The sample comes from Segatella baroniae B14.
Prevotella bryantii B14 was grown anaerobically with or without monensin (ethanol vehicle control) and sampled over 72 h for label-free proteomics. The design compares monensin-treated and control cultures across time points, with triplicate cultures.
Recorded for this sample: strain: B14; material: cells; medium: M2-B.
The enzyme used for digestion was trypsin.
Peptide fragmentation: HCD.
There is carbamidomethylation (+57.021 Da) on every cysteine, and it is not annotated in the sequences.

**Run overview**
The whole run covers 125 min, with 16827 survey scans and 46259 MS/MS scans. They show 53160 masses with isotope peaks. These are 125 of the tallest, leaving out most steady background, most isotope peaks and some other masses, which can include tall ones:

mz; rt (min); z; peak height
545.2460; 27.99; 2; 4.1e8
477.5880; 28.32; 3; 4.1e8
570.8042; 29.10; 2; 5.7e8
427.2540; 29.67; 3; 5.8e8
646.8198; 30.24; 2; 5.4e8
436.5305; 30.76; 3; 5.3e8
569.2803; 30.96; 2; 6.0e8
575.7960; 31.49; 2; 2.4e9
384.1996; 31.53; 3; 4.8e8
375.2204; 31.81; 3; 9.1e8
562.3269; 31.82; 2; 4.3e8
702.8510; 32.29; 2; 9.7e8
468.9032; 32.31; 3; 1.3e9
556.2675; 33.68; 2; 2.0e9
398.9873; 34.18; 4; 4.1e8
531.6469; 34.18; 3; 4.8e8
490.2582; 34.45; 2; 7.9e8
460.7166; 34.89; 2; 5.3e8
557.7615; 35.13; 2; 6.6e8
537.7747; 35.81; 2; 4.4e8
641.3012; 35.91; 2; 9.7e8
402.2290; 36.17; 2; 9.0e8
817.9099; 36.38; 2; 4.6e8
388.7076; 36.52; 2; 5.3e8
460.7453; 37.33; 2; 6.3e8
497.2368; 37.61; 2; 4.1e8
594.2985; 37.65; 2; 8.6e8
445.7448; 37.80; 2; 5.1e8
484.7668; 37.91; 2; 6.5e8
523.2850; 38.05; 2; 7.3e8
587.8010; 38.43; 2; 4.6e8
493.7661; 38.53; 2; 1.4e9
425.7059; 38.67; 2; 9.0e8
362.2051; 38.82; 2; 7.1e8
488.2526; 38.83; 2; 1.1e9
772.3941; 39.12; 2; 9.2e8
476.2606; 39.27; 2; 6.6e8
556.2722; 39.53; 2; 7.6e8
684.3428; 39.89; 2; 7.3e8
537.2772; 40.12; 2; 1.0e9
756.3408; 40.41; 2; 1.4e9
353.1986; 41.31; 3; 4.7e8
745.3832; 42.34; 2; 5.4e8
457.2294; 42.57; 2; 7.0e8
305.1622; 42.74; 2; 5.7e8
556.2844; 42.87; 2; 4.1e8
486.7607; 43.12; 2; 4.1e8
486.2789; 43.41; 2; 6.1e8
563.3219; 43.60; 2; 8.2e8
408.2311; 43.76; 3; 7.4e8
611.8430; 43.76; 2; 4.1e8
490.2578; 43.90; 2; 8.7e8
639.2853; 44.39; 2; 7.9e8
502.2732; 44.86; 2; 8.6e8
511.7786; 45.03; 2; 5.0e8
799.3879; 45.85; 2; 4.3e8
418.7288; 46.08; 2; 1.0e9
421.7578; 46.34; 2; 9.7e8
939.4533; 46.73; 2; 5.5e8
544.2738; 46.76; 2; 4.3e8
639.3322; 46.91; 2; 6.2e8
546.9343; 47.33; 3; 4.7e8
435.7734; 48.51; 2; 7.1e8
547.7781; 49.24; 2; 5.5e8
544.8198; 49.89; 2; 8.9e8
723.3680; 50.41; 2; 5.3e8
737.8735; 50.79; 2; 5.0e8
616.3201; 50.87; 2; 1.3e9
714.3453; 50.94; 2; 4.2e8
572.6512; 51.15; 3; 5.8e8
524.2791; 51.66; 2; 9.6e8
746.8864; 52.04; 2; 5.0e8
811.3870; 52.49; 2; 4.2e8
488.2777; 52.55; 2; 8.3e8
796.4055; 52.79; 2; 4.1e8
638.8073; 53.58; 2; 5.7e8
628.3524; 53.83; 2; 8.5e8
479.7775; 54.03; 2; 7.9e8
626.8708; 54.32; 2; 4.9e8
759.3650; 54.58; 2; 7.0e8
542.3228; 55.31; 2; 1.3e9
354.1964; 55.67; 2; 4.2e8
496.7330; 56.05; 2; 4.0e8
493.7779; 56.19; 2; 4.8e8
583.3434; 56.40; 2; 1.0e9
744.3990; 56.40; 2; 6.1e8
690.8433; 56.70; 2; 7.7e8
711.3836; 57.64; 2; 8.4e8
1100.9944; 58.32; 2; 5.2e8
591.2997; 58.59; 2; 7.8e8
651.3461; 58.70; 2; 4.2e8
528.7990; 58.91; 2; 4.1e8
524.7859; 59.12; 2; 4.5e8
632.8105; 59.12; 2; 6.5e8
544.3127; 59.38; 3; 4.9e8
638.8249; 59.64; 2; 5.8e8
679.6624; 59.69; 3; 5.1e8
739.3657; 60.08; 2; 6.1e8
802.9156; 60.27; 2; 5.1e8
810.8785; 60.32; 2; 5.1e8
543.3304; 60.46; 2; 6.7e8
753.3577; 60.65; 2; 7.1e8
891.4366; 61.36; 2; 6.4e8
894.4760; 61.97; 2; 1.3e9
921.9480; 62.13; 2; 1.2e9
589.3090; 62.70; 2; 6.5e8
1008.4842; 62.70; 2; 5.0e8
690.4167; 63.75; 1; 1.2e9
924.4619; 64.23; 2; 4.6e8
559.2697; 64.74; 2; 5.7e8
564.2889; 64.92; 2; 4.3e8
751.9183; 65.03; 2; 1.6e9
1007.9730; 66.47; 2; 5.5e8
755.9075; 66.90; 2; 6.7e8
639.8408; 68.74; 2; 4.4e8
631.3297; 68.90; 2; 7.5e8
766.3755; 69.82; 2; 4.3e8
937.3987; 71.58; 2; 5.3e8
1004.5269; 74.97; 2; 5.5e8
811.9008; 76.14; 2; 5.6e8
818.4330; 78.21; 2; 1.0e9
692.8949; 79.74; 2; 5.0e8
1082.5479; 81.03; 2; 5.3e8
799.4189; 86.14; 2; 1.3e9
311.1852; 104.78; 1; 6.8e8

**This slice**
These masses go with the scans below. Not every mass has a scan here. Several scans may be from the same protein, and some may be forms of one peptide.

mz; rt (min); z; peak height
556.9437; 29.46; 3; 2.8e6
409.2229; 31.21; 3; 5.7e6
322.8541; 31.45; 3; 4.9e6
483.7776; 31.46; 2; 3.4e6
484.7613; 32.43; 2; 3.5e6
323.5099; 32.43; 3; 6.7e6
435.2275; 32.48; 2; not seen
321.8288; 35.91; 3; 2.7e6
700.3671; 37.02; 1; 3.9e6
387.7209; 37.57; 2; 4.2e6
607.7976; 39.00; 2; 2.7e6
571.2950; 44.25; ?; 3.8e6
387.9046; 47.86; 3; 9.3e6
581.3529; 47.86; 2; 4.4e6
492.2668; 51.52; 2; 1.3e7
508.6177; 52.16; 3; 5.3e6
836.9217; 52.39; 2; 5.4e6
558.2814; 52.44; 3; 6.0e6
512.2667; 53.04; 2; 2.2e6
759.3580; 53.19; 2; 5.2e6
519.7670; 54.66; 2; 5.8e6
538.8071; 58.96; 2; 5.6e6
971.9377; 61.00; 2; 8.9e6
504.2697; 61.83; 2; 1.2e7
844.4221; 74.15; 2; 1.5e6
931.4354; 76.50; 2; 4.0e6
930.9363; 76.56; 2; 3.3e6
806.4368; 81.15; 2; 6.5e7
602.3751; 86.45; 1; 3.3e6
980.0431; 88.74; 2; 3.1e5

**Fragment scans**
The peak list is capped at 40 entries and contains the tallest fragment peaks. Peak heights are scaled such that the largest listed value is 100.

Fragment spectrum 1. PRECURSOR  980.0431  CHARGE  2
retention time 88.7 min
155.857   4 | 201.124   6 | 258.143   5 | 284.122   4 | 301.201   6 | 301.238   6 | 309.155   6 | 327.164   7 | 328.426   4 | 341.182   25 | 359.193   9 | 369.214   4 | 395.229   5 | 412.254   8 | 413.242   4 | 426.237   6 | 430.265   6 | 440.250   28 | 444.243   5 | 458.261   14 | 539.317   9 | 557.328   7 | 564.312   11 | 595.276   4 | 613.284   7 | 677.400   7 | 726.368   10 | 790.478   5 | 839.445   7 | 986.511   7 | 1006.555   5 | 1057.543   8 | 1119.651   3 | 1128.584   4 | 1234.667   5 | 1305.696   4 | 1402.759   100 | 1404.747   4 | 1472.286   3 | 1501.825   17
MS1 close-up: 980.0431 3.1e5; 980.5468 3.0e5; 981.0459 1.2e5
Possible sequences:
* SGITVVPADLSELIFAAQK (0.99)
Assignments: 201.124 is TV internal | 258.143 is b3 | 284.122 is PAD internal | 341.182 is b4-H2O | 359.193 is b4 | 430.265 is a5 | 440.250 is b5-H2O | 458.261 is b5 | 539.317 is b6-H2O | 557.328 is b6 | 564.312 is y5 | 613.284 is PADLSE internal | 677.400 is y6 | 790.478 is y7 | 1006.555 is y9 | 1119.651 is y10 | 1234.667 is y11 | 1305.696 is y12 | 1402.759 is y13 | 1501.825 is y14

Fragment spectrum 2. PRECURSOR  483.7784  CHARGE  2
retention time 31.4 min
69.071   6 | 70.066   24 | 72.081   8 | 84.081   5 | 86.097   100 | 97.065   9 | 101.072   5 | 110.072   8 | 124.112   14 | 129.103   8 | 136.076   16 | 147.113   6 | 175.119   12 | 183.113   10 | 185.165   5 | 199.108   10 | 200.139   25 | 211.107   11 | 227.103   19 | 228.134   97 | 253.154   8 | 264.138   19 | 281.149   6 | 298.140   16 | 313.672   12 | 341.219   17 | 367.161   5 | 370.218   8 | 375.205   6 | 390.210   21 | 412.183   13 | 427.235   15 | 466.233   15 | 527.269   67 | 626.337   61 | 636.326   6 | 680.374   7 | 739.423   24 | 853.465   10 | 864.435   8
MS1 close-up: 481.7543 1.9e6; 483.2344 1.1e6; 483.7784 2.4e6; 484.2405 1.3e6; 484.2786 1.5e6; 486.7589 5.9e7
Possible sequences:
* INIVHTNR (0.99)
Assignments: 72.081 is immonium V | 86.097 is immonium L/I | 110.072 is immonium H | 175.119 is y1 | 200.139 is a2 | 211.107 is b2-NH3 | 228.134 is b2 | 264.138 is y4++ | 313.672 is y5++ | 341.219 is b3 | 370.218 is y6++ | 390.210 is y3 | 427.235 is y7++ | 527.269 is y4 | 626.337 is y5 | 739.423 is y6 | 853.465 is y7

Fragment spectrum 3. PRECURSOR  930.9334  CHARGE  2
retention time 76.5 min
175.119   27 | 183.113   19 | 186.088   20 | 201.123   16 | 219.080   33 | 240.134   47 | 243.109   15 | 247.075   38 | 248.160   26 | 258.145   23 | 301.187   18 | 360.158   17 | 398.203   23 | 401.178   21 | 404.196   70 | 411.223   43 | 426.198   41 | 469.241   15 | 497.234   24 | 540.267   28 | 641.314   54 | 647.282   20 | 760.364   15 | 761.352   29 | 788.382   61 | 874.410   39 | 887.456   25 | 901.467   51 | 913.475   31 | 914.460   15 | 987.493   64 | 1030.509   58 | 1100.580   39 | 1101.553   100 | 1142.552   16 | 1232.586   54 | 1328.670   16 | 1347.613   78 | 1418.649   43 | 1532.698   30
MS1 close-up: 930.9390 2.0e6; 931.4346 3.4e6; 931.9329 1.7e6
Possible sequences:
* LSGANADMAELFTEYTK (0.99)
Assignments: 183.113 is b2-H2O | 186.088 is AN internal | 201.123 is b2 | 240.134 is b3-H2O | 243.109 is GAN internal | 248.160 is y2 | 258.145 is b3 | 411.223 is y3 | 426.198 is b5-NH3 | 497.234 is b6-NH3 | 540.267 is y4 | 641.314 is y5 | 788.382 is y6 | 901.467 is y7 | 1030.509 is y8 | 1101.553 is y9 | 1232.586 is y10 | 1347.613 is y11 | 1418.649 is y12 | 1532.698 is y13
Looks chimeric with: DMLSSNLILNLNEPCK [z=2] - 247.075 is b2 | 360.158 is b3 | 404.196 is y3 | 647.282 is y5 | 760.364 is y6 | 761.352 is b7 | 874.410 is y7 | 987.493 is y8 | 1100.580 is y9

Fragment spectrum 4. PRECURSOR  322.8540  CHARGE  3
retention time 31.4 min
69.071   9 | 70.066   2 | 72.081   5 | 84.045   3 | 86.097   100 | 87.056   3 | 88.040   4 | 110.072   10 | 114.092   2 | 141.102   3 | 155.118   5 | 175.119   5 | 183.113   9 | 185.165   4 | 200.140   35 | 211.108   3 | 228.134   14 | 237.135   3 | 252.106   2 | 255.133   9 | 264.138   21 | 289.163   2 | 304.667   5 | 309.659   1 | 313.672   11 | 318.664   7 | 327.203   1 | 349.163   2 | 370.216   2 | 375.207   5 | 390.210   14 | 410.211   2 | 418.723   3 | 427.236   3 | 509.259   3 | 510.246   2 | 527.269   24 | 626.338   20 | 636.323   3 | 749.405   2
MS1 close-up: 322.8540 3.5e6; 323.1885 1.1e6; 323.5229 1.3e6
The same neutral mass as scan 2, in a different charge state and at about the same time. Recurring here: that scan's y1, y3, y4, y4++, y5, y5++, y6++ and y7++.
Possible sequences:
* INIVHTNR (0.99)
Assignments: 72.081 is immonium V | 86.097 is immonium L/I | 87.056 is immonium N | 110.072 is immonium H | 175.119 is y1 | 200.140 is a2 | 211.108 is b2-NH3 | 228.134 is b2 | 237.135 is VH internal | 255.133 is y4-H2O++ | 264.138 is y4++ | 289.163 is y2 | 304.667 is y5-H2O++ | 313.672 is y5++ | 327.203 is NIV internal | 370.216 is y6++ | 390.210 is y3 | 418.723 is y7-NH3++ | 427.236 is y7++ | 509.259 is y4-H2O | 510.246 is y4-NH3 | 527.269 is y4 | 626.338 is y5

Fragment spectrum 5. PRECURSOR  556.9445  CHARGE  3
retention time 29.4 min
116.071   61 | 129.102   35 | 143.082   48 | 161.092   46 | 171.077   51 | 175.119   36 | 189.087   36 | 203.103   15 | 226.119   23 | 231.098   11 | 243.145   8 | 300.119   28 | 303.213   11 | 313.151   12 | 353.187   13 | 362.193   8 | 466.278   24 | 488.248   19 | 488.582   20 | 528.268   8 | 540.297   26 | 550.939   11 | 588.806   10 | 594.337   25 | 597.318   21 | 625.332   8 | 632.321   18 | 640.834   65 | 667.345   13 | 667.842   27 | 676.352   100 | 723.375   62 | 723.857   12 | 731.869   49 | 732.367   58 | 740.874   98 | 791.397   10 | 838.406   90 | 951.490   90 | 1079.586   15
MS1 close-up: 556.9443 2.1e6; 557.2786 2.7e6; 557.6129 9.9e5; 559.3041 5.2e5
Possible sequences:
* STEASNKLDEQYKR (0.99)
Assignments: 161.092 is a2 | 171.077 is b2-H2O | 175.119 is y1 | 189.087 is b2 | 203.103 is TE-CO internal | 231.098 is TE internal | 243.145 is NK internal | 300.119 is b3-H2O | 303.213 is y2 | 353.187 is y5-H2O++ | 362.193 is y5++ | 466.278 is y3 | 540.297 is y8++ | 550.939 is p-H2O+++ | 588.806 is y9-NH3++ | 594.337 is y4 | 597.318 is y9++ | 632.321 is y10-NH3++ | 640.834 is y10++ | 667.345 is y11-H2O++ | 667.842 is y11-NH3++ | 676.352 is y11++ | 723.375 is y5 | 731.869 is y12-H2O++ | 732.367 is y12-NH3++ | 740.874 is y12++ | 791.397 is y13++ | 838.406 is y6 | 951.490 is y7 | 1079.586 is y8

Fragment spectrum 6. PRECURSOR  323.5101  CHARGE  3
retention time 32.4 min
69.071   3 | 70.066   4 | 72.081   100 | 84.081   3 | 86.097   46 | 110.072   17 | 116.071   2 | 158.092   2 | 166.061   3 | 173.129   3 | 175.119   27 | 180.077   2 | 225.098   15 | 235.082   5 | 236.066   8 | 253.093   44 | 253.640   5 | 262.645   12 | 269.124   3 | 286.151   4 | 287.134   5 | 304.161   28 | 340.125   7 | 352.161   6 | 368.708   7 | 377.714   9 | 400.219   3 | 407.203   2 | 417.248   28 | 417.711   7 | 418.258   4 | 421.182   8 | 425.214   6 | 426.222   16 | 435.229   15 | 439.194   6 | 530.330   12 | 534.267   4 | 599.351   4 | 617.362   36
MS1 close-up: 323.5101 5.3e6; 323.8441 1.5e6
Possible sequences:
* VDHSIIER (0.99)
Assignments: 72.081 is immonium V | 86.097 is immonium L/I | 110.072 is immonium H | 158.092 is y1-NH3 | 175.119 is y1 | 225.098 is HS internal | 253.093 is DH internal | 286.151 is y2-H2O | 287.134 is y2-NH3 | 304.161 is y2 | 340.125 is DHS internal | 352.161 is b3 | 368.708 is y6-H2O++ | 377.714 is y6++ | 400.219 is y3-NH3 | 417.248 is y3 | 421.182 is b4-H2O | 426.222 is y7-H2O++ | 435.229 is y7++ | 439.194 is b4 | 530.330 is y4 | 534.267 is b5-H2O | 599.351 is y5-H2O | 617.362 is y5

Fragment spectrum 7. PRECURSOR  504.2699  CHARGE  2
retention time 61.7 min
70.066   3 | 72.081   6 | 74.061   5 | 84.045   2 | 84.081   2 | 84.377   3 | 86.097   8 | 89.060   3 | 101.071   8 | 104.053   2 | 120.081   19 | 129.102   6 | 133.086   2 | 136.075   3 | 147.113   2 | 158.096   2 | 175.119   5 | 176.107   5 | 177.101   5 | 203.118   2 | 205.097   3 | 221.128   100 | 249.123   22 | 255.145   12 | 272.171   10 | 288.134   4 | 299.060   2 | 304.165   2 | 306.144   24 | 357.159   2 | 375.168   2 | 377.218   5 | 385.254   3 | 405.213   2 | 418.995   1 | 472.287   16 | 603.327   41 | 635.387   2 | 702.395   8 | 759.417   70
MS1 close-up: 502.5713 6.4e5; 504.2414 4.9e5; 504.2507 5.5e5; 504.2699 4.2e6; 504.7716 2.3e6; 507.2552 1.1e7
Possible sequences:
* TFGVMSIPR (0.99)
Assignments: 70.066 is immonium P | 72.081 is immonium V | 74.061 is a1 | 86.097 is immonium L/I | 104.053 is immonium M | 120.081 is immonium F | 175.119 is y1 | 177.101 is FG-CO internal | 205.097 is FG internal | 221.128 is a2 | 249.123 is b2 | 255.145 is y2-NH3 | 272.171 is y2 | 288.134 is b3-H2O | 304.165 is FGV internal | 306.144 is b3 | 375.168 is GVMS internal | 377.218 is a4 | 385.254 is y3 | 405.213 is b4 | 472.287 is y4 | 603.327 is y5 | 702.395 is y6 | 759.417 is y7

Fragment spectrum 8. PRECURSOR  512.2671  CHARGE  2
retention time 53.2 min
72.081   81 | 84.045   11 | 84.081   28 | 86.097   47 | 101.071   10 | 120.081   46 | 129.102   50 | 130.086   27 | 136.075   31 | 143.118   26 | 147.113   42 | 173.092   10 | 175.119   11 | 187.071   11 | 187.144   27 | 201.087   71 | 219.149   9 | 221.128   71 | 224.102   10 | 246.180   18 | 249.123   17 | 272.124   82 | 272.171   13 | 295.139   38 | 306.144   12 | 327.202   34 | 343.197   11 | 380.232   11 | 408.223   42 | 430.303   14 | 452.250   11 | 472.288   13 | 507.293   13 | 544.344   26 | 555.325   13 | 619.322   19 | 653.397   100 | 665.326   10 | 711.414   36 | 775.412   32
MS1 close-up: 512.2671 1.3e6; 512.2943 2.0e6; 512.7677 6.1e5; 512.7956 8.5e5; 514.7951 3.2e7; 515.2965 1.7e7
Compared with scan 7, this peptide measures about 15.99 Da heavier. Recurring here: that scan's b2, b3, y1, y2 and y4. Shifted by that mass: that scan's y5 to 619.322, y7 to 775.412.
Possible sequences:
* TFGVM[Oxidation]SIPR (0.99)
Assignments: 72.081 is immonium V | 86.097 is immonium L/I | 120.081 is immonium F | 175.119 is y1 | 221.128 is a2 | 249.123 is b2 | 272.171 is y2 | 306.144 is b3 | 472.288 is y4 | 555.325 is y5-CH4SO | 619.322 is y5 | 711.414 is y7-CH4SO | 775.412 is y7

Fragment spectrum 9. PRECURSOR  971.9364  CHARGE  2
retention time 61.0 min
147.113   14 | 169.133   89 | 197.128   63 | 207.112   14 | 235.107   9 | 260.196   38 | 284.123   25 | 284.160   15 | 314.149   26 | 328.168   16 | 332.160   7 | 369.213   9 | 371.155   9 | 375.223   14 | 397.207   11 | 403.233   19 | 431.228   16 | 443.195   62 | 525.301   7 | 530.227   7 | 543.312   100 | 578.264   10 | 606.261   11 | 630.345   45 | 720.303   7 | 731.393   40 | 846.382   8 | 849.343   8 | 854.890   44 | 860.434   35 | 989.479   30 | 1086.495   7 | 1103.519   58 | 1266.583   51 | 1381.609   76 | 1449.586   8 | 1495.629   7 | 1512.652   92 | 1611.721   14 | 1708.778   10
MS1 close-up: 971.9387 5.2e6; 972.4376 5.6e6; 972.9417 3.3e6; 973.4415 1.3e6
Possible sequences:
* FSPVMDYNEETSPADIK (0.99)
Assignments: 147.113 is y1 | 169.133 is PV-CO internal | 197.128 is PV internal | 207.112 is a2 | 235.107 is b2 | 260.196 is y2 | 284.123 is PAD internal | 284.160 is SPV internal | 314.149 is b3-H2O | 328.168 is PVM internal | 332.160 is b3 | 371.155 is SPAD internal | 375.223 is y3 | 397.207 is PADI internal | 403.233 is a4 | 431.228 is b4 | 443.195 is PVMD internal | 525.301 is y5-H2O | 543.312 is y5 | 606.261 is PVMDY internal | 630.345 is y6 | 720.303 is PVMDYN internal | 731.393 is y7 | 846.382 is y15-NH3++ | 854.890 is y15++ | 860.434 is y8 | 989.479 is y9 | 1086.495 is y10-NH3 | 1103.519 is y10 | 1266.583 is y11 | 1381.609 is y12 | 1495.629 is y13-NH3 | 1512.652 is y13 | 1611.721 is y14 | 1708.778 is y15

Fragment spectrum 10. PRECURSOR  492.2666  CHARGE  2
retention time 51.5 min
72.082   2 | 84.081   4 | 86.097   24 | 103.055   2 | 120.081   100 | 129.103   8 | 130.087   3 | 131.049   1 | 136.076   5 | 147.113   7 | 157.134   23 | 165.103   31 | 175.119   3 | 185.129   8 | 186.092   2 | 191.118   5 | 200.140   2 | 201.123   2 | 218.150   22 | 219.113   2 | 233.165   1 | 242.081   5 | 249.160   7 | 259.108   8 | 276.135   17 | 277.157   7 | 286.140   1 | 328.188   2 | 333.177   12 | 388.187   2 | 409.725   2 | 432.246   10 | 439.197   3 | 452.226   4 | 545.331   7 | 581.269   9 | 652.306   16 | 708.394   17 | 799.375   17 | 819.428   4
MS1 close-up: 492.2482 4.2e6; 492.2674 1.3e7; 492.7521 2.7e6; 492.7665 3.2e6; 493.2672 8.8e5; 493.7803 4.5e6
Possible sequences:
* FQYIVDAK (0.90)
Assignments: 72.082 is immonium V | 84.081 is immonium K-NH3 | 86.097 is immonium L/I | 120.081 is immonium F | 129.103 is y1-H2O | 130.087 is y1-NH3 | 136.076 is immonium Y | 147.113 is y1 | 200.140 is y2-H2O | 201.123 is y2-NH3 | 218.150 is y2 | 249.160 is YI-CO internal | 259.108 is b2-NH3 | 276.135 is b2 | 277.157 is YI internal | 286.140 is VDA internal | 328.188 is IVD internal | 333.177 is y3 | 409.725 is y7-H2O++ | 432.246 is y4 | 439.197 is b3 | 545.331 is y5 | 708.394 is y6 | 819.428 is y7-NH3
Looks chimeric with: ALFAENYR [z=2] - 175.119 is y1 | 185.129 is b2 | 452.226 is y3 | 581.269 is y4 | 652.306 is y5 | 799.375 is y6

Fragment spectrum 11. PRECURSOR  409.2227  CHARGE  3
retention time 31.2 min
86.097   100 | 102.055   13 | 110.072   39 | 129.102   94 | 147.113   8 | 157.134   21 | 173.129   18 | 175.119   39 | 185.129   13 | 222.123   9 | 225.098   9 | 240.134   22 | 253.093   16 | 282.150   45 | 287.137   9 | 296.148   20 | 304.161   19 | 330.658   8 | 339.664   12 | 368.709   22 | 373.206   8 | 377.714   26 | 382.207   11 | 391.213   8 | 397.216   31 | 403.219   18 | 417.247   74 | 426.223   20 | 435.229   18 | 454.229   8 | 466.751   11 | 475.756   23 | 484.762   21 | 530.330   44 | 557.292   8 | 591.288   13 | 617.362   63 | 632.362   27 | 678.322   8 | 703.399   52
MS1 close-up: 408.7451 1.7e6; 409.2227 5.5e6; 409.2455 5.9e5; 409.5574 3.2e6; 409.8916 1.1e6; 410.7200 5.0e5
Relative to scan 6, the neutral mass is about 257.14 Da heavier. Recurring here: that scan's y1, y2, y3, y4, y5, y6++ and y7++.
Possible sequences:
* EKVDHSIIER (0.99)
Assignments: 86.097 is immonium L/I | 102.055 is a1 | 110.072 is immonium H | 175.119 is y1 | 225.098 is HS internal | 240.134 is b2-H2O | 253.093 is DH internal | 287.137 is y2-NH3 | 296.148 is b5-H2O++ | 304.161 is y2 | 339.664 is b6-H2O++ | 368.709 is y6-H2O++ | 377.714 is y6++ | 403.219 is p-H2O+++ | 417.247 is y3 | 426.223 is y7-H2O++ | 435.229 is y7++ | 454.229 is b4-H2O | 475.756 is y8-H2O++ | 484.762 is y8++ | 530.330 is y4 | 591.288 is b5-H2O | 617.362 is y5 | 678.322 is b6-H2O

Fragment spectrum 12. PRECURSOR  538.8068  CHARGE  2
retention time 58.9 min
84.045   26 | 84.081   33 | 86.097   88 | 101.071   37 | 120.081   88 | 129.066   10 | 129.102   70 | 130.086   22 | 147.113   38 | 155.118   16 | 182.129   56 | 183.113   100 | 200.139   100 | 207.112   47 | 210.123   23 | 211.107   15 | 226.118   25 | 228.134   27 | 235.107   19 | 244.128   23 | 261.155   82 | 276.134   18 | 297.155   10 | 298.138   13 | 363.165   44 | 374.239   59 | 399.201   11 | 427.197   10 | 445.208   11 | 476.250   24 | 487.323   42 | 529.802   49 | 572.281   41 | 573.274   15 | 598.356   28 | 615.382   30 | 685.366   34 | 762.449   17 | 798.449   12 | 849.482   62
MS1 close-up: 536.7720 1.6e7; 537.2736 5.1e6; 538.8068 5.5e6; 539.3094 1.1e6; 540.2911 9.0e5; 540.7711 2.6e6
Possible sequences:
* QVSFQILNK (0.99)
Assignments: 84.045 is immonium Q-NH3 | 84.081 is immonium K-NH3 | 86.097 is immonium L/I | 101.071 is a1 | 120.081 is immonium F | 129.102 is y1-H2O | 130.086 is y1-NH3 | 147.113 is y1 | 200.139 is a2 | 207.112 is SF-CO internal | 210.123 is b2-H2O | 211.107 is b2-NH3 | 228.134 is b2 | 235.107 is SF internal | 244.128 is y2-NH3 | 261.155 is y2 | 276.134 is FQ internal | 297.155 is b3-H2O | 298.138 is b3-NH3 | 363.165 is SFQ internal | 374.239 is y3 | 445.208 is b4-NH3 | 476.250 is SFQI internal | 487.323 is y4 | 529.802 is p-H2O++ | 572.281 is b5-H2O | 598.356 is y5-NH3 | 615.382 is y5 | 685.366 is b6-H2O | 762.449 is y6 | 798.449 is b7-H2O | 849.482 is y7

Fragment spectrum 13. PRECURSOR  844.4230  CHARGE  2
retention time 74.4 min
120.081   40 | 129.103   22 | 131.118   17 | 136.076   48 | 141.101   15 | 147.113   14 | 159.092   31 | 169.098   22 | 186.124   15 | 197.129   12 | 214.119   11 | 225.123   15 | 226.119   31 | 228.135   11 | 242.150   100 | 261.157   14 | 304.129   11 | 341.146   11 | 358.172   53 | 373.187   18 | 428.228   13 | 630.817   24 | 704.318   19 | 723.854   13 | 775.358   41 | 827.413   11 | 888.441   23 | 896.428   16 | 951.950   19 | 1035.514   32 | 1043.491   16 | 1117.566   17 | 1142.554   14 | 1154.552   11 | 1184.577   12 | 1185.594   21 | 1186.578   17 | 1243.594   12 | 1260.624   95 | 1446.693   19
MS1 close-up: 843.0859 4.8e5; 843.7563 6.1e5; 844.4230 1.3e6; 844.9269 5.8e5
Possible sequences:
* LQWPQFIANAEENK (0.99)
Assignments: 120.081 is immonium F | 129.103 is y1-H2O | 147.113 is y1 | 159.092 is immonium W | 225.123 is b2-NH3 | 226.119 is PQ internal | 242.150 is b2 | 261.157 is y2 | 373.187 is PQF internal | 428.228 is b3 | 630.817 is y11++ | 704.318 is y6 | 723.854 is y12++ | 775.358 is y7 | 888.441 is y8 | 1035.514 is y9 | 1243.594 is y11-NH3 | 1260.624 is y11 | 1446.693 is y12

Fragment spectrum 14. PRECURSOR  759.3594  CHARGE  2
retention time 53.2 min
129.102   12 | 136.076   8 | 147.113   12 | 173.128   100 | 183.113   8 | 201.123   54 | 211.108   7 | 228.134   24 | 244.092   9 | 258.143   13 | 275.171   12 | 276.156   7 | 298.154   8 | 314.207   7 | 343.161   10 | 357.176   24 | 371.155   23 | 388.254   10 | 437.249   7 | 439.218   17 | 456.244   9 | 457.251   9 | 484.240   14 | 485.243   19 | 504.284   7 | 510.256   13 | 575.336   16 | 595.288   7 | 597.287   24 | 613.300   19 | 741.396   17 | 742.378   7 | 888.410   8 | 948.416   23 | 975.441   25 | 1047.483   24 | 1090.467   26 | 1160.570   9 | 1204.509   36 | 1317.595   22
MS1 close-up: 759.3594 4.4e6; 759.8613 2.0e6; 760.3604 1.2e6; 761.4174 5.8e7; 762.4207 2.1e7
Possible sequences:
* SILNDSQYSAYEK (0.99)
Assignments: 129.102 is y1-H2O | 136.076 is immonium Y | 147.113 is y1 | 173.128 is a2 | 183.113 is b2-H2O | 201.123 is b2 | 228.134 is LN internal | 258.143 is y2-H2O | 276.156 is y2 | 314.207 is b3 | 343.161 is LND internal | 439.218 is y3 | 456.244 is ILND internal | 510.256 is y4 | 597.287 is y5 | 888.410 is y7 | 975.441 is y8 | 1090.467 is y9 | 1204.509 is y10 | 1317.595 is y11

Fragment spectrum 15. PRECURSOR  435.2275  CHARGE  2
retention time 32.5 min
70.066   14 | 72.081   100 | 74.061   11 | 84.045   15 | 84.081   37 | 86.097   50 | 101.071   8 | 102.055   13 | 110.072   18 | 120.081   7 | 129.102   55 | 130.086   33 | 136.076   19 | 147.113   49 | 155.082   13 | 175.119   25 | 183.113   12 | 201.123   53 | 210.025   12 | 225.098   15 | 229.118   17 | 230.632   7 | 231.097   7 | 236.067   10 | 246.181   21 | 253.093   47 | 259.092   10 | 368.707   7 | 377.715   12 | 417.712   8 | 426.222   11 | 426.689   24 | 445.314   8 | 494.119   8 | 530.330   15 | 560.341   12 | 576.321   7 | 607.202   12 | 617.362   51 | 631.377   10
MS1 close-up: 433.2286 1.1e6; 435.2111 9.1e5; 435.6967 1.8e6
Compared with scan 6, this peptide measures about 99.07 Da lighter. Recurring here: that scan's y1, y4, y5 and y6++. Shifted by that mass: that scan's b3 to 253.093 (b2 here).
Possible sequences:
* DHSIIER (0.95)
Assignments: 84.045 is immonium E-H2O | 86.097 is immonium L/I | 102.055 is immonium E | 110.072 is immonium H | 175.119 is y1 | 225.098 is a2 | 253.093 is b2 | 368.707 is y6-H2O++ | 377.715 is y6++ | 426.222 is p-H2O++ | 530.330 is y4 | 617.362 is y5

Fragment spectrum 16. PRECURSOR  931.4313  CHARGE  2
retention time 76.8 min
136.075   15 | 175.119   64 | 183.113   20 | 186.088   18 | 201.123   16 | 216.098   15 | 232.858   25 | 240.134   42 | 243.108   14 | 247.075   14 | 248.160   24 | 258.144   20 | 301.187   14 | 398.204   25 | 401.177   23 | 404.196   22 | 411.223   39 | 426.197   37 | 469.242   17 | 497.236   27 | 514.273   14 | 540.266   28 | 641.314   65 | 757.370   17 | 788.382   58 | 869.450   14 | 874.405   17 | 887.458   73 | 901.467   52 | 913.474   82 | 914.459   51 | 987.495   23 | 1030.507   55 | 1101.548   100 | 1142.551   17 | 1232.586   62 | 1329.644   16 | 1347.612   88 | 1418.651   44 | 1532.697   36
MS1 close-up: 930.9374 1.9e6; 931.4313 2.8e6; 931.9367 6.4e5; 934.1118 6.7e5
Possible sequences:
* LSGANADMAELFTEYTK selected as M+1 (0.85)
* LSGAN[Deamidated]ADMAELFTEYTK (0.05)
The 1 Da shift has two readings: isotope or deamidation.
Assignments (first sequence): 136.075 is immonium Y | 183.113 is b2-H2O | 186.088 is AN internal | 201.123 is b2 | 216.098 is SGA internal | 240.134 is b3-H2O | 243.108 is GAN internal | 247.075 is DM internal | 248.160 is y2 | 258.144 is b3 | 411.223 is y3 | 426.197 is b5-NH3 | 497.236 is b6-NH3 | 540.266 is y4 | 641.314 is y5 | 788.382 is y6 | 901.467 is y7 | 1030.507 is y8 | 1101.548 is y9 | 1232.586 is y10 | 1347.612 is y11 | 1418.651 is y12 | 1532.697 is y13

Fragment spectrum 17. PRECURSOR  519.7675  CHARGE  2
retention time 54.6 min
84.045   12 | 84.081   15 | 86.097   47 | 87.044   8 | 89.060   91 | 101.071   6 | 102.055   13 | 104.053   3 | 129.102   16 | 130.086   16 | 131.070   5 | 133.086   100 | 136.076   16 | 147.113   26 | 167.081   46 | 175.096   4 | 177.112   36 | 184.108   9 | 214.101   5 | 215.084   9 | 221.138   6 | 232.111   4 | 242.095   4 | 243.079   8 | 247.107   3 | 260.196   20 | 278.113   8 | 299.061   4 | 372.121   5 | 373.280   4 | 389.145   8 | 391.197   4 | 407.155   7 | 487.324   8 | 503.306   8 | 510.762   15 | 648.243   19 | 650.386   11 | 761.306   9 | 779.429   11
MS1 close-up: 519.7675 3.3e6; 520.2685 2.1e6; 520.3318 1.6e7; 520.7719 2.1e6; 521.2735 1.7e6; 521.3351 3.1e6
Possible sequences:
* QMEYNILK (0.99)
Assignments: 84.045 is immonium E-H2O | 84.081 is immonium K-NH3 | 86.097 is immonium L/I | 101.071 is a1 | 102.055 is immonium E | 104.053 is immonium M | 129.102 is y1-H2O | 130.086 is y1-NH3 | 136.076 is immonium Y | 147.113 is y1 | 232.111 is a2 | 242.095 is b2-H2O | 243.079 is b2-NH3 | 260.196 is y2 | 372.121 is b3-NH3 | 373.280 is y3 | 389.145 is b3 | 391.197 is YNI internal | 407.155 is EYN internal | 487.324 is y4 | 510.762 is p-H2O++ | 648.243 is b5-H2O | 650.386 is y5 | 779.429 is y6

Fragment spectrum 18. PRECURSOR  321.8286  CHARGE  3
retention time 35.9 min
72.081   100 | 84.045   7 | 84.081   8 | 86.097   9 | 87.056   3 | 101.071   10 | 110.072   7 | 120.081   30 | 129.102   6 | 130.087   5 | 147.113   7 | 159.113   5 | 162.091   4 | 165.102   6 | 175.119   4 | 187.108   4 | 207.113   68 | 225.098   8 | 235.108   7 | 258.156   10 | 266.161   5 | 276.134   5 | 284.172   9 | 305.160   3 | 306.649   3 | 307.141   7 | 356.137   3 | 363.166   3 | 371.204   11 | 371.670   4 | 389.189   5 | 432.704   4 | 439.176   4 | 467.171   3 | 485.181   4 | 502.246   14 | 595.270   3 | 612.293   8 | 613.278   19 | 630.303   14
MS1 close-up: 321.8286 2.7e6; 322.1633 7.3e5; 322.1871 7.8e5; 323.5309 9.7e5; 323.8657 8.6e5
Possible sequences:
* VSFQMSHK (0.99)
Assignments: 72.081 is immonium V | 84.045 is immonium Q-NH3 | 84.081 is immonium K-NH3 | 101.071 is immonium Q | 110.072 is immonium H | 120.081 is immonium F | 129.102 is y1-H2O | 130.087 is y1-NH3 | 147.113 is y1 | 159.113 is a2 | 187.108 is b2 | 207.113 is SF-CO internal | 225.098 is SH internal | 235.108 is SF internal | 266.161 is y2-H2O | 276.134 is FQ internal | 284.172 is y2 | 306.649 is y5-H2O++ | 307.141 is y5-NH3++ | 356.137 is MSH internal | 363.166 is SFQ internal | 371.204 is y3 | 389.189 is y6++ | 432.704 is y7++ | 502.246 is y4 | 612.293 is y5-H2O | 613.278 is y5-NH3 | 630.303 is y5

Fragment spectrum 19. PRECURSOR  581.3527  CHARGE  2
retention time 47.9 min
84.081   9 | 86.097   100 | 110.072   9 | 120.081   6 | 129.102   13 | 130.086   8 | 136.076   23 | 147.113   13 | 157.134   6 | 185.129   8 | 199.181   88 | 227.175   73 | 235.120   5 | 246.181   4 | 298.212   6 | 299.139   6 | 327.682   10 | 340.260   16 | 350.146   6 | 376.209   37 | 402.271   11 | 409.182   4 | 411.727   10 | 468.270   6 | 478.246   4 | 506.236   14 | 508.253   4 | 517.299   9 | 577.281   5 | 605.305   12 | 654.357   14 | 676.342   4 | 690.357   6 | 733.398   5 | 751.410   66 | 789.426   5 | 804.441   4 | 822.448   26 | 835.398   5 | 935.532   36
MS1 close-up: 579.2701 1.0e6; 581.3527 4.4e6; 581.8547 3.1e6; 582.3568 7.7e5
Possible sequences:
* LIIAPHDGVVK (0.99)
Assignments: 84.081 is immonium K-NH3 | 86.097 is immonium L/I | 110.072 is immonium H | 129.102 is y1-H2O | 130.086 is y1-NH3 | 147.113 is y1 | 157.134 is IA-CO internal | 185.129 is IA internal | 199.181 is a2 | 227.175 is b2 | 235.120 is PH internal | 246.181 is y2 | 298.212 is IIA internal | 327.682 is y6++ | 340.260 is b3 | 350.146 is PHD internal | 376.209 is y7++ | 402.271 is y4 | 409.182 is HDGV internal | 411.727 is y8++ | 468.270 is y9++ | 506.236 is PHDGV internal | 517.299 is y5 | 605.305 is PHDGVV internal | 654.357 is y6 | 733.398 is y7-H2O | 751.410 is y7 | 804.441 is y8-H2O | 822.448 is y8 | 935.532 is y9

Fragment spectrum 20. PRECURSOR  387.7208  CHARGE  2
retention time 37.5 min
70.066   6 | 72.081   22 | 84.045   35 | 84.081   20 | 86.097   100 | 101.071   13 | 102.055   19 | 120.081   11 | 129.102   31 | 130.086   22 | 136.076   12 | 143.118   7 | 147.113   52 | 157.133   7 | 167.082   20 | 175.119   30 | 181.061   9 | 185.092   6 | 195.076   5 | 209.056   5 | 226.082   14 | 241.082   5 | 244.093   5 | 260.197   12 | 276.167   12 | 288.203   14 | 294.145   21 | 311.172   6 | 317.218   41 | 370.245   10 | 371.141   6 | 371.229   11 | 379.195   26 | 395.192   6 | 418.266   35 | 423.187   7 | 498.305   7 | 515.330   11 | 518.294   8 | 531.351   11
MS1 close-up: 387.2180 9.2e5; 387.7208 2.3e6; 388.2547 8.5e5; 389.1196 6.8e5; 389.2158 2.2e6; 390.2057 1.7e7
Possible sequences:
* ENLTGLK (0.99)
Assignments: 84.045 is immonium E-H2O | 84.081 is immonium K-NH3 | 86.097 is immonium L/I | 102.055 is a1 | 129.102 is y1-H2O | 130.086 is y1-NH3 | 147.113 is y1 | 226.082 is b2-H2O | 244.093 is b2 | 260.197 is y2 | 317.218 is y3 | 418.266 is y4 | 531.351 is y5

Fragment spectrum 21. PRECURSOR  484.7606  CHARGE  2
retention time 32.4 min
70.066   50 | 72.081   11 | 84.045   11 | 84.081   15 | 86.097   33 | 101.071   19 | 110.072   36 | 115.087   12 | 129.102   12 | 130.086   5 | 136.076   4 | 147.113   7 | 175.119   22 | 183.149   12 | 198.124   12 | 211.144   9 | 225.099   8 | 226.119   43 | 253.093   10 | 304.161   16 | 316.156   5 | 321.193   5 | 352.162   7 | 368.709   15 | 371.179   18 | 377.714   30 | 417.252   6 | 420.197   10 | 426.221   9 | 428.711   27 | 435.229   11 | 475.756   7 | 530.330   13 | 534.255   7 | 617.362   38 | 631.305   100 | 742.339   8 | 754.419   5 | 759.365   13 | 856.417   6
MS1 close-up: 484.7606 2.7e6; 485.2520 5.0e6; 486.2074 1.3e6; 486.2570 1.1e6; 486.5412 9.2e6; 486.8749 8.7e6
The same neutral mass as scan 6, in a different charge state and at about the same time. Shared peaks include scan 6's b3, y1, y2, y4, y5, y6++ and y7++.
Possible sequences:
* VDHSIIER (0.99)
Assignments: 72.081 is immonium V | 84.045 is immonium E-H2O | 86.097 is immonium L/I | 110.072 is immonium H | 175.119 is y1 | 304.161 is y2 | 352.162 is b3 | 368.709 is y6-H2O++ | 377.714 is y6++ | 426.221 is y7-H2O++ | 435.229 is y7++ | 475.756 is p-H2O++ | 530.330 is y4 | 617.362 is y5 | 754.419 is y6
Looks chimeric with: LPQPTEER [z=2] - 211.144 is b2 | 534.255 is y4 | 631.305 is y5 | 759.365 is y6 | 856.417 is y7

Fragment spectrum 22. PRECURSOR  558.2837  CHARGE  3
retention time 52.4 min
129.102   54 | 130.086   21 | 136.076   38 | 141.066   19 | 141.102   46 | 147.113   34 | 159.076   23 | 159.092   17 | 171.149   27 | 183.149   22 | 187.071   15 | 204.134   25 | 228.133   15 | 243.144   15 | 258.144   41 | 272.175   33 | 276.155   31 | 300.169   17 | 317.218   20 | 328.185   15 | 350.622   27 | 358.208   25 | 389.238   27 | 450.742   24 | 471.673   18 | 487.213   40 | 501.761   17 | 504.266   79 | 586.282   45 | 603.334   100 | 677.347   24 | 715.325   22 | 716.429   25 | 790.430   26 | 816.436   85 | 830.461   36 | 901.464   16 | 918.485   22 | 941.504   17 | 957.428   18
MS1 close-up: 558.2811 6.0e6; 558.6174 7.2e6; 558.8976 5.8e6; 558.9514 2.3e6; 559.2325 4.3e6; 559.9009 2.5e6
Possible sequences:
* NKEDVEQNLVDIEK (0.99)
Assignments: 129.102 is y1-H2O | 130.086 is y1-NH3 | 147.113 is y1 | 228.133 is NL internal | 243.144 is b2 | 258.144 is y2-H2O | 276.155 is y2 | 328.185 is LVD internal | 389.238 is y3 | 487.213 is b4 | 504.266 is y4 | 586.282 is b5 | 603.334 is y5 | 715.325 is b6 | 830.461 is y7 | 957.428 is b8

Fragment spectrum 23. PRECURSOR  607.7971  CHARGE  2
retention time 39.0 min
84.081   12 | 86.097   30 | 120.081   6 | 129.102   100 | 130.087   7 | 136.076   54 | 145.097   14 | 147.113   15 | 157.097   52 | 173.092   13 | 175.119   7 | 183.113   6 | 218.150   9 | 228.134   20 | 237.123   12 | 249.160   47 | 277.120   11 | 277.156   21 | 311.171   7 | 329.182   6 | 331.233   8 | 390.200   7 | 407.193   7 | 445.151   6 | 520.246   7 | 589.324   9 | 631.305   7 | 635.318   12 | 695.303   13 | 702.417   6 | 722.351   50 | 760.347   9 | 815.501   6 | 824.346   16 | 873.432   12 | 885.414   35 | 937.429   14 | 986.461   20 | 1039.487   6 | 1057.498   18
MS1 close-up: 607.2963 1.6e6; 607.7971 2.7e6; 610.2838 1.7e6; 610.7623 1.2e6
Possible sequences:
* GVATYSCNTIK selected as M+1 (0.99)
Assignments: 84.081 is immonium K-NH3 | 86.097 is immonium L/I | 129.102 is a2 | 130.087 is y1-NH3 | 136.076 is immonium Y | 145.097 is AT-CO internal | 147.113 is y1 | 157.097 is b2 | 173.092 is AT internal | 228.134 is b3 | 311.171 is b4-H2O | 329.182 is b4 | 520.246 is y9-H2O++ | 635.318 is y5 | 722.351 is y6 | 885.414 is y7 | 986.461 is y8 | 1039.487 is y9-H2O | 1057.498 is y9

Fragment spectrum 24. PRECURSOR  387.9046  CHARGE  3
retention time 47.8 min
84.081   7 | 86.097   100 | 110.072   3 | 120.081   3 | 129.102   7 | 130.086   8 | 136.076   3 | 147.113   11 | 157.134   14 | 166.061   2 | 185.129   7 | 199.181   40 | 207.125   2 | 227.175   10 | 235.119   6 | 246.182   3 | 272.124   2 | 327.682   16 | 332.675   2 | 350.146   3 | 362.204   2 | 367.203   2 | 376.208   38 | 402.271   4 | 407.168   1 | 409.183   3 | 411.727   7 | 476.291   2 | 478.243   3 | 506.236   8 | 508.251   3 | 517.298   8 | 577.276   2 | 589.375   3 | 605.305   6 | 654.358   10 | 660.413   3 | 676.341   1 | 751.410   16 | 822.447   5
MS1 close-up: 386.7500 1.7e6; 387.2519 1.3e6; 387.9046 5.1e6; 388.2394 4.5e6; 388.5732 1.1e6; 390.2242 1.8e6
The same neutral mass as scan 19, in a different charge state and at about the same time. Recurring here: scan 19's y4, y5, y6, y6++, y7, y7++, y8 and y8++.
Possible sequences:
* LIIAPHDGVVK (0.99)
Assignments: 84.081 is immonium K-NH3 | 86.097 is immonium L/I | 110.072 is immonium H | 129.102 is y1-H2O | 130.086 is y1-NH3 | 147.113 is y1 | 157.134 is IA-CO internal | 185.129 is IA internal | 199.181 is a2 | 207.125 is PH-CO internal | 227.175 is b2 | 235.119 is PH internal | 246.182 is y2 | 272.124 is DGV internal | 327.682 is y6++ | 350.146 is PHD internal | 367.203 is y7-H2O++ | 376.208 is y7++ | 402.271 is y4 | 407.168 is PHDG internal | 409.183 is HDGV internal | 411.727 is y8++ | 506.236 is PHDGV internal | 517.298 is y5 | 605.305 is PHDGVV internal | 654.358 is y6 | 751.410 is y7 | 822.447 is y8

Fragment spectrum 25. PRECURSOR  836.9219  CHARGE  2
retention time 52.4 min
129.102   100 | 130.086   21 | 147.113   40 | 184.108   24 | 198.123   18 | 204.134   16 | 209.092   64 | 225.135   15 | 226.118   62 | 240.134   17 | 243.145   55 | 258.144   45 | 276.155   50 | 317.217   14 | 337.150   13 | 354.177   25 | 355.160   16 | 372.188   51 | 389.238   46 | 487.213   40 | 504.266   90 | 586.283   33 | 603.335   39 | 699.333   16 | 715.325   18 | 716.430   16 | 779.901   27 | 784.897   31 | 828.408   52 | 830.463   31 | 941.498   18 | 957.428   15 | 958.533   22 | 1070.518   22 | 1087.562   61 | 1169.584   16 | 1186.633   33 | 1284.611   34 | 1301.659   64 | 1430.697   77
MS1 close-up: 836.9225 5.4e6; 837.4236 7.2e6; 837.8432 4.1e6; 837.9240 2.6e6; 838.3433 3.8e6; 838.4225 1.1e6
Same neutral mass as scan 22, in a different charge state and at about the same time. The peaks in common include that scan's b6, b8, y1, y2, y3, y4, y5 and y7.
Possible sequences:
* NKEDVEQNLVDIEK (0.99)
Assignments: 129.102 is y1-H2O | 130.086 is y1-NH3 | 147.113 is y1 | 225.135 is b2-H2O | 226.118 is b2-NH3 | 243.145 is b2 | 258.144 is y2-H2O | 276.155 is y2 | 354.177 is b3-H2O | 355.160 is b3-NH3 | 372.188 is b3 | 389.238 is y3 | 487.213 is b4 | 504.266 is y4 | 586.283 is b5 | 603.335 is y5 | 715.325 is b6 | 779.901 is y13++ | 828.408 is p-NH3++ | 830.463 is y7 | 941.498 is y8-NH3 | 957.428 is b8 | 1070.518 is b9 | 1087.562 is y9 | 1169.584 is b10 | 1186.633 is y10 | 1284.611 is b11 | 1301.659 is y11 | 1430.697 is y12

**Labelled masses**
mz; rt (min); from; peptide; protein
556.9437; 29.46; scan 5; STEASNKLDEQYKR; Redoxin family (D8E0P9)
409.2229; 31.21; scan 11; EKVDHSIIER; Redoxin family (D8E0P9)
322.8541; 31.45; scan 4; INIVHTNR; Uncharacterized protein (D8DVA7)
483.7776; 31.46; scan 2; INIVHTNR; Uncharacterized protein (D8DVA7)
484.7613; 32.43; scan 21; VDHSIIER; Redoxin family (D8E0P9)
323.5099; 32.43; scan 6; VDHSIIER; Redoxin family (D8E0P9)
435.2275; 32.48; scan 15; DHSIIER; Redoxin family (D8E0P9)
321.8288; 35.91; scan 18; VSFQMSHK; Uncharacterized protein (D8DVA7)
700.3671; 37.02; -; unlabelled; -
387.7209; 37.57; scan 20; ENLTGLK; Uncharacterized protein (D8DVA7)
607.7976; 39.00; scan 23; GVATYSCNTIK selected as M+1; Redoxin family (D8E0P9)
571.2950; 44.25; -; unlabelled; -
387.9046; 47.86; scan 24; LIIAPHDGVVK; Uncharacterized protein (D8DVA7)
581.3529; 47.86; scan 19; LIIAPHDGVVK; Uncharacterized protein (D8DVA7)
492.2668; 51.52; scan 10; FQYIVDAK; Redoxin family (D8E0P9)
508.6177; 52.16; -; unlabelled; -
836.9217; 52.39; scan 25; NKEDVEQNLVDIEK; Redoxin family (D8E0P9)
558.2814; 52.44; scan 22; NKEDVEQNLVDIEK; Redoxin family (D8E0P9)
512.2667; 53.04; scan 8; TFGVM[Oxidation]SIPR; Redoxin family (D8E0P9)
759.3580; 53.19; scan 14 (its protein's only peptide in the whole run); SILNDSQYSAYEK; Uncharacterized protein (D8DY00) (rests on one peptide)
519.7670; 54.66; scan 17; QMEYNILK; Uncharacterized protein (D8DVA7)
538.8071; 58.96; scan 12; QVSFQILNK; Uncharacterized protein (D8DVA7)
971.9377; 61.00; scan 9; FSPVMDYNEETSPADIK; Redoxin family (D8E0P9)
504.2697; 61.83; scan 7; TFGVMSIPR; Redoxin family (D8E0P9)
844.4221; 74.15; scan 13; LQWPQFIANAEENK; Redoxin family (D8E0P9)
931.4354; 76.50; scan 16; LSGANADMAELFTEYTK selected as M+1; Redoxin family (D8E0P9)
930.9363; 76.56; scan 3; LSGANADMAELFTEYTK; Redoxin family (D8E0P9)
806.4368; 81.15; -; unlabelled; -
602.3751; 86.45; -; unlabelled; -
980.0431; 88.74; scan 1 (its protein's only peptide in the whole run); SGITVVPADLSELIFAAQK; Uncharacterized protein (D8DVY0) (rests on one peptide)

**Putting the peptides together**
- Scans 2, 4, 12, 17, 18, 19, 20 and 24: 6 peptides of Uncharacterized protein (PBR_0907, D8DVA7, Segatella baroniae). These scans cover residues 91-105, 125-141, 154-164 and 166-173 of its 225 residues.
- Scans 3, 5, 6, 7, 8, 9, 10, 11, 13, 15, 16, 21, 22, 23 and 25: 11 peptides of Redoxin family (PBR_0099, D8E0P9, Segatella baroniae). These scans cover residues 56-66, 107-140, 143-156, 166-179, 294-311, 398-411 and 416-424 of its 456 residues.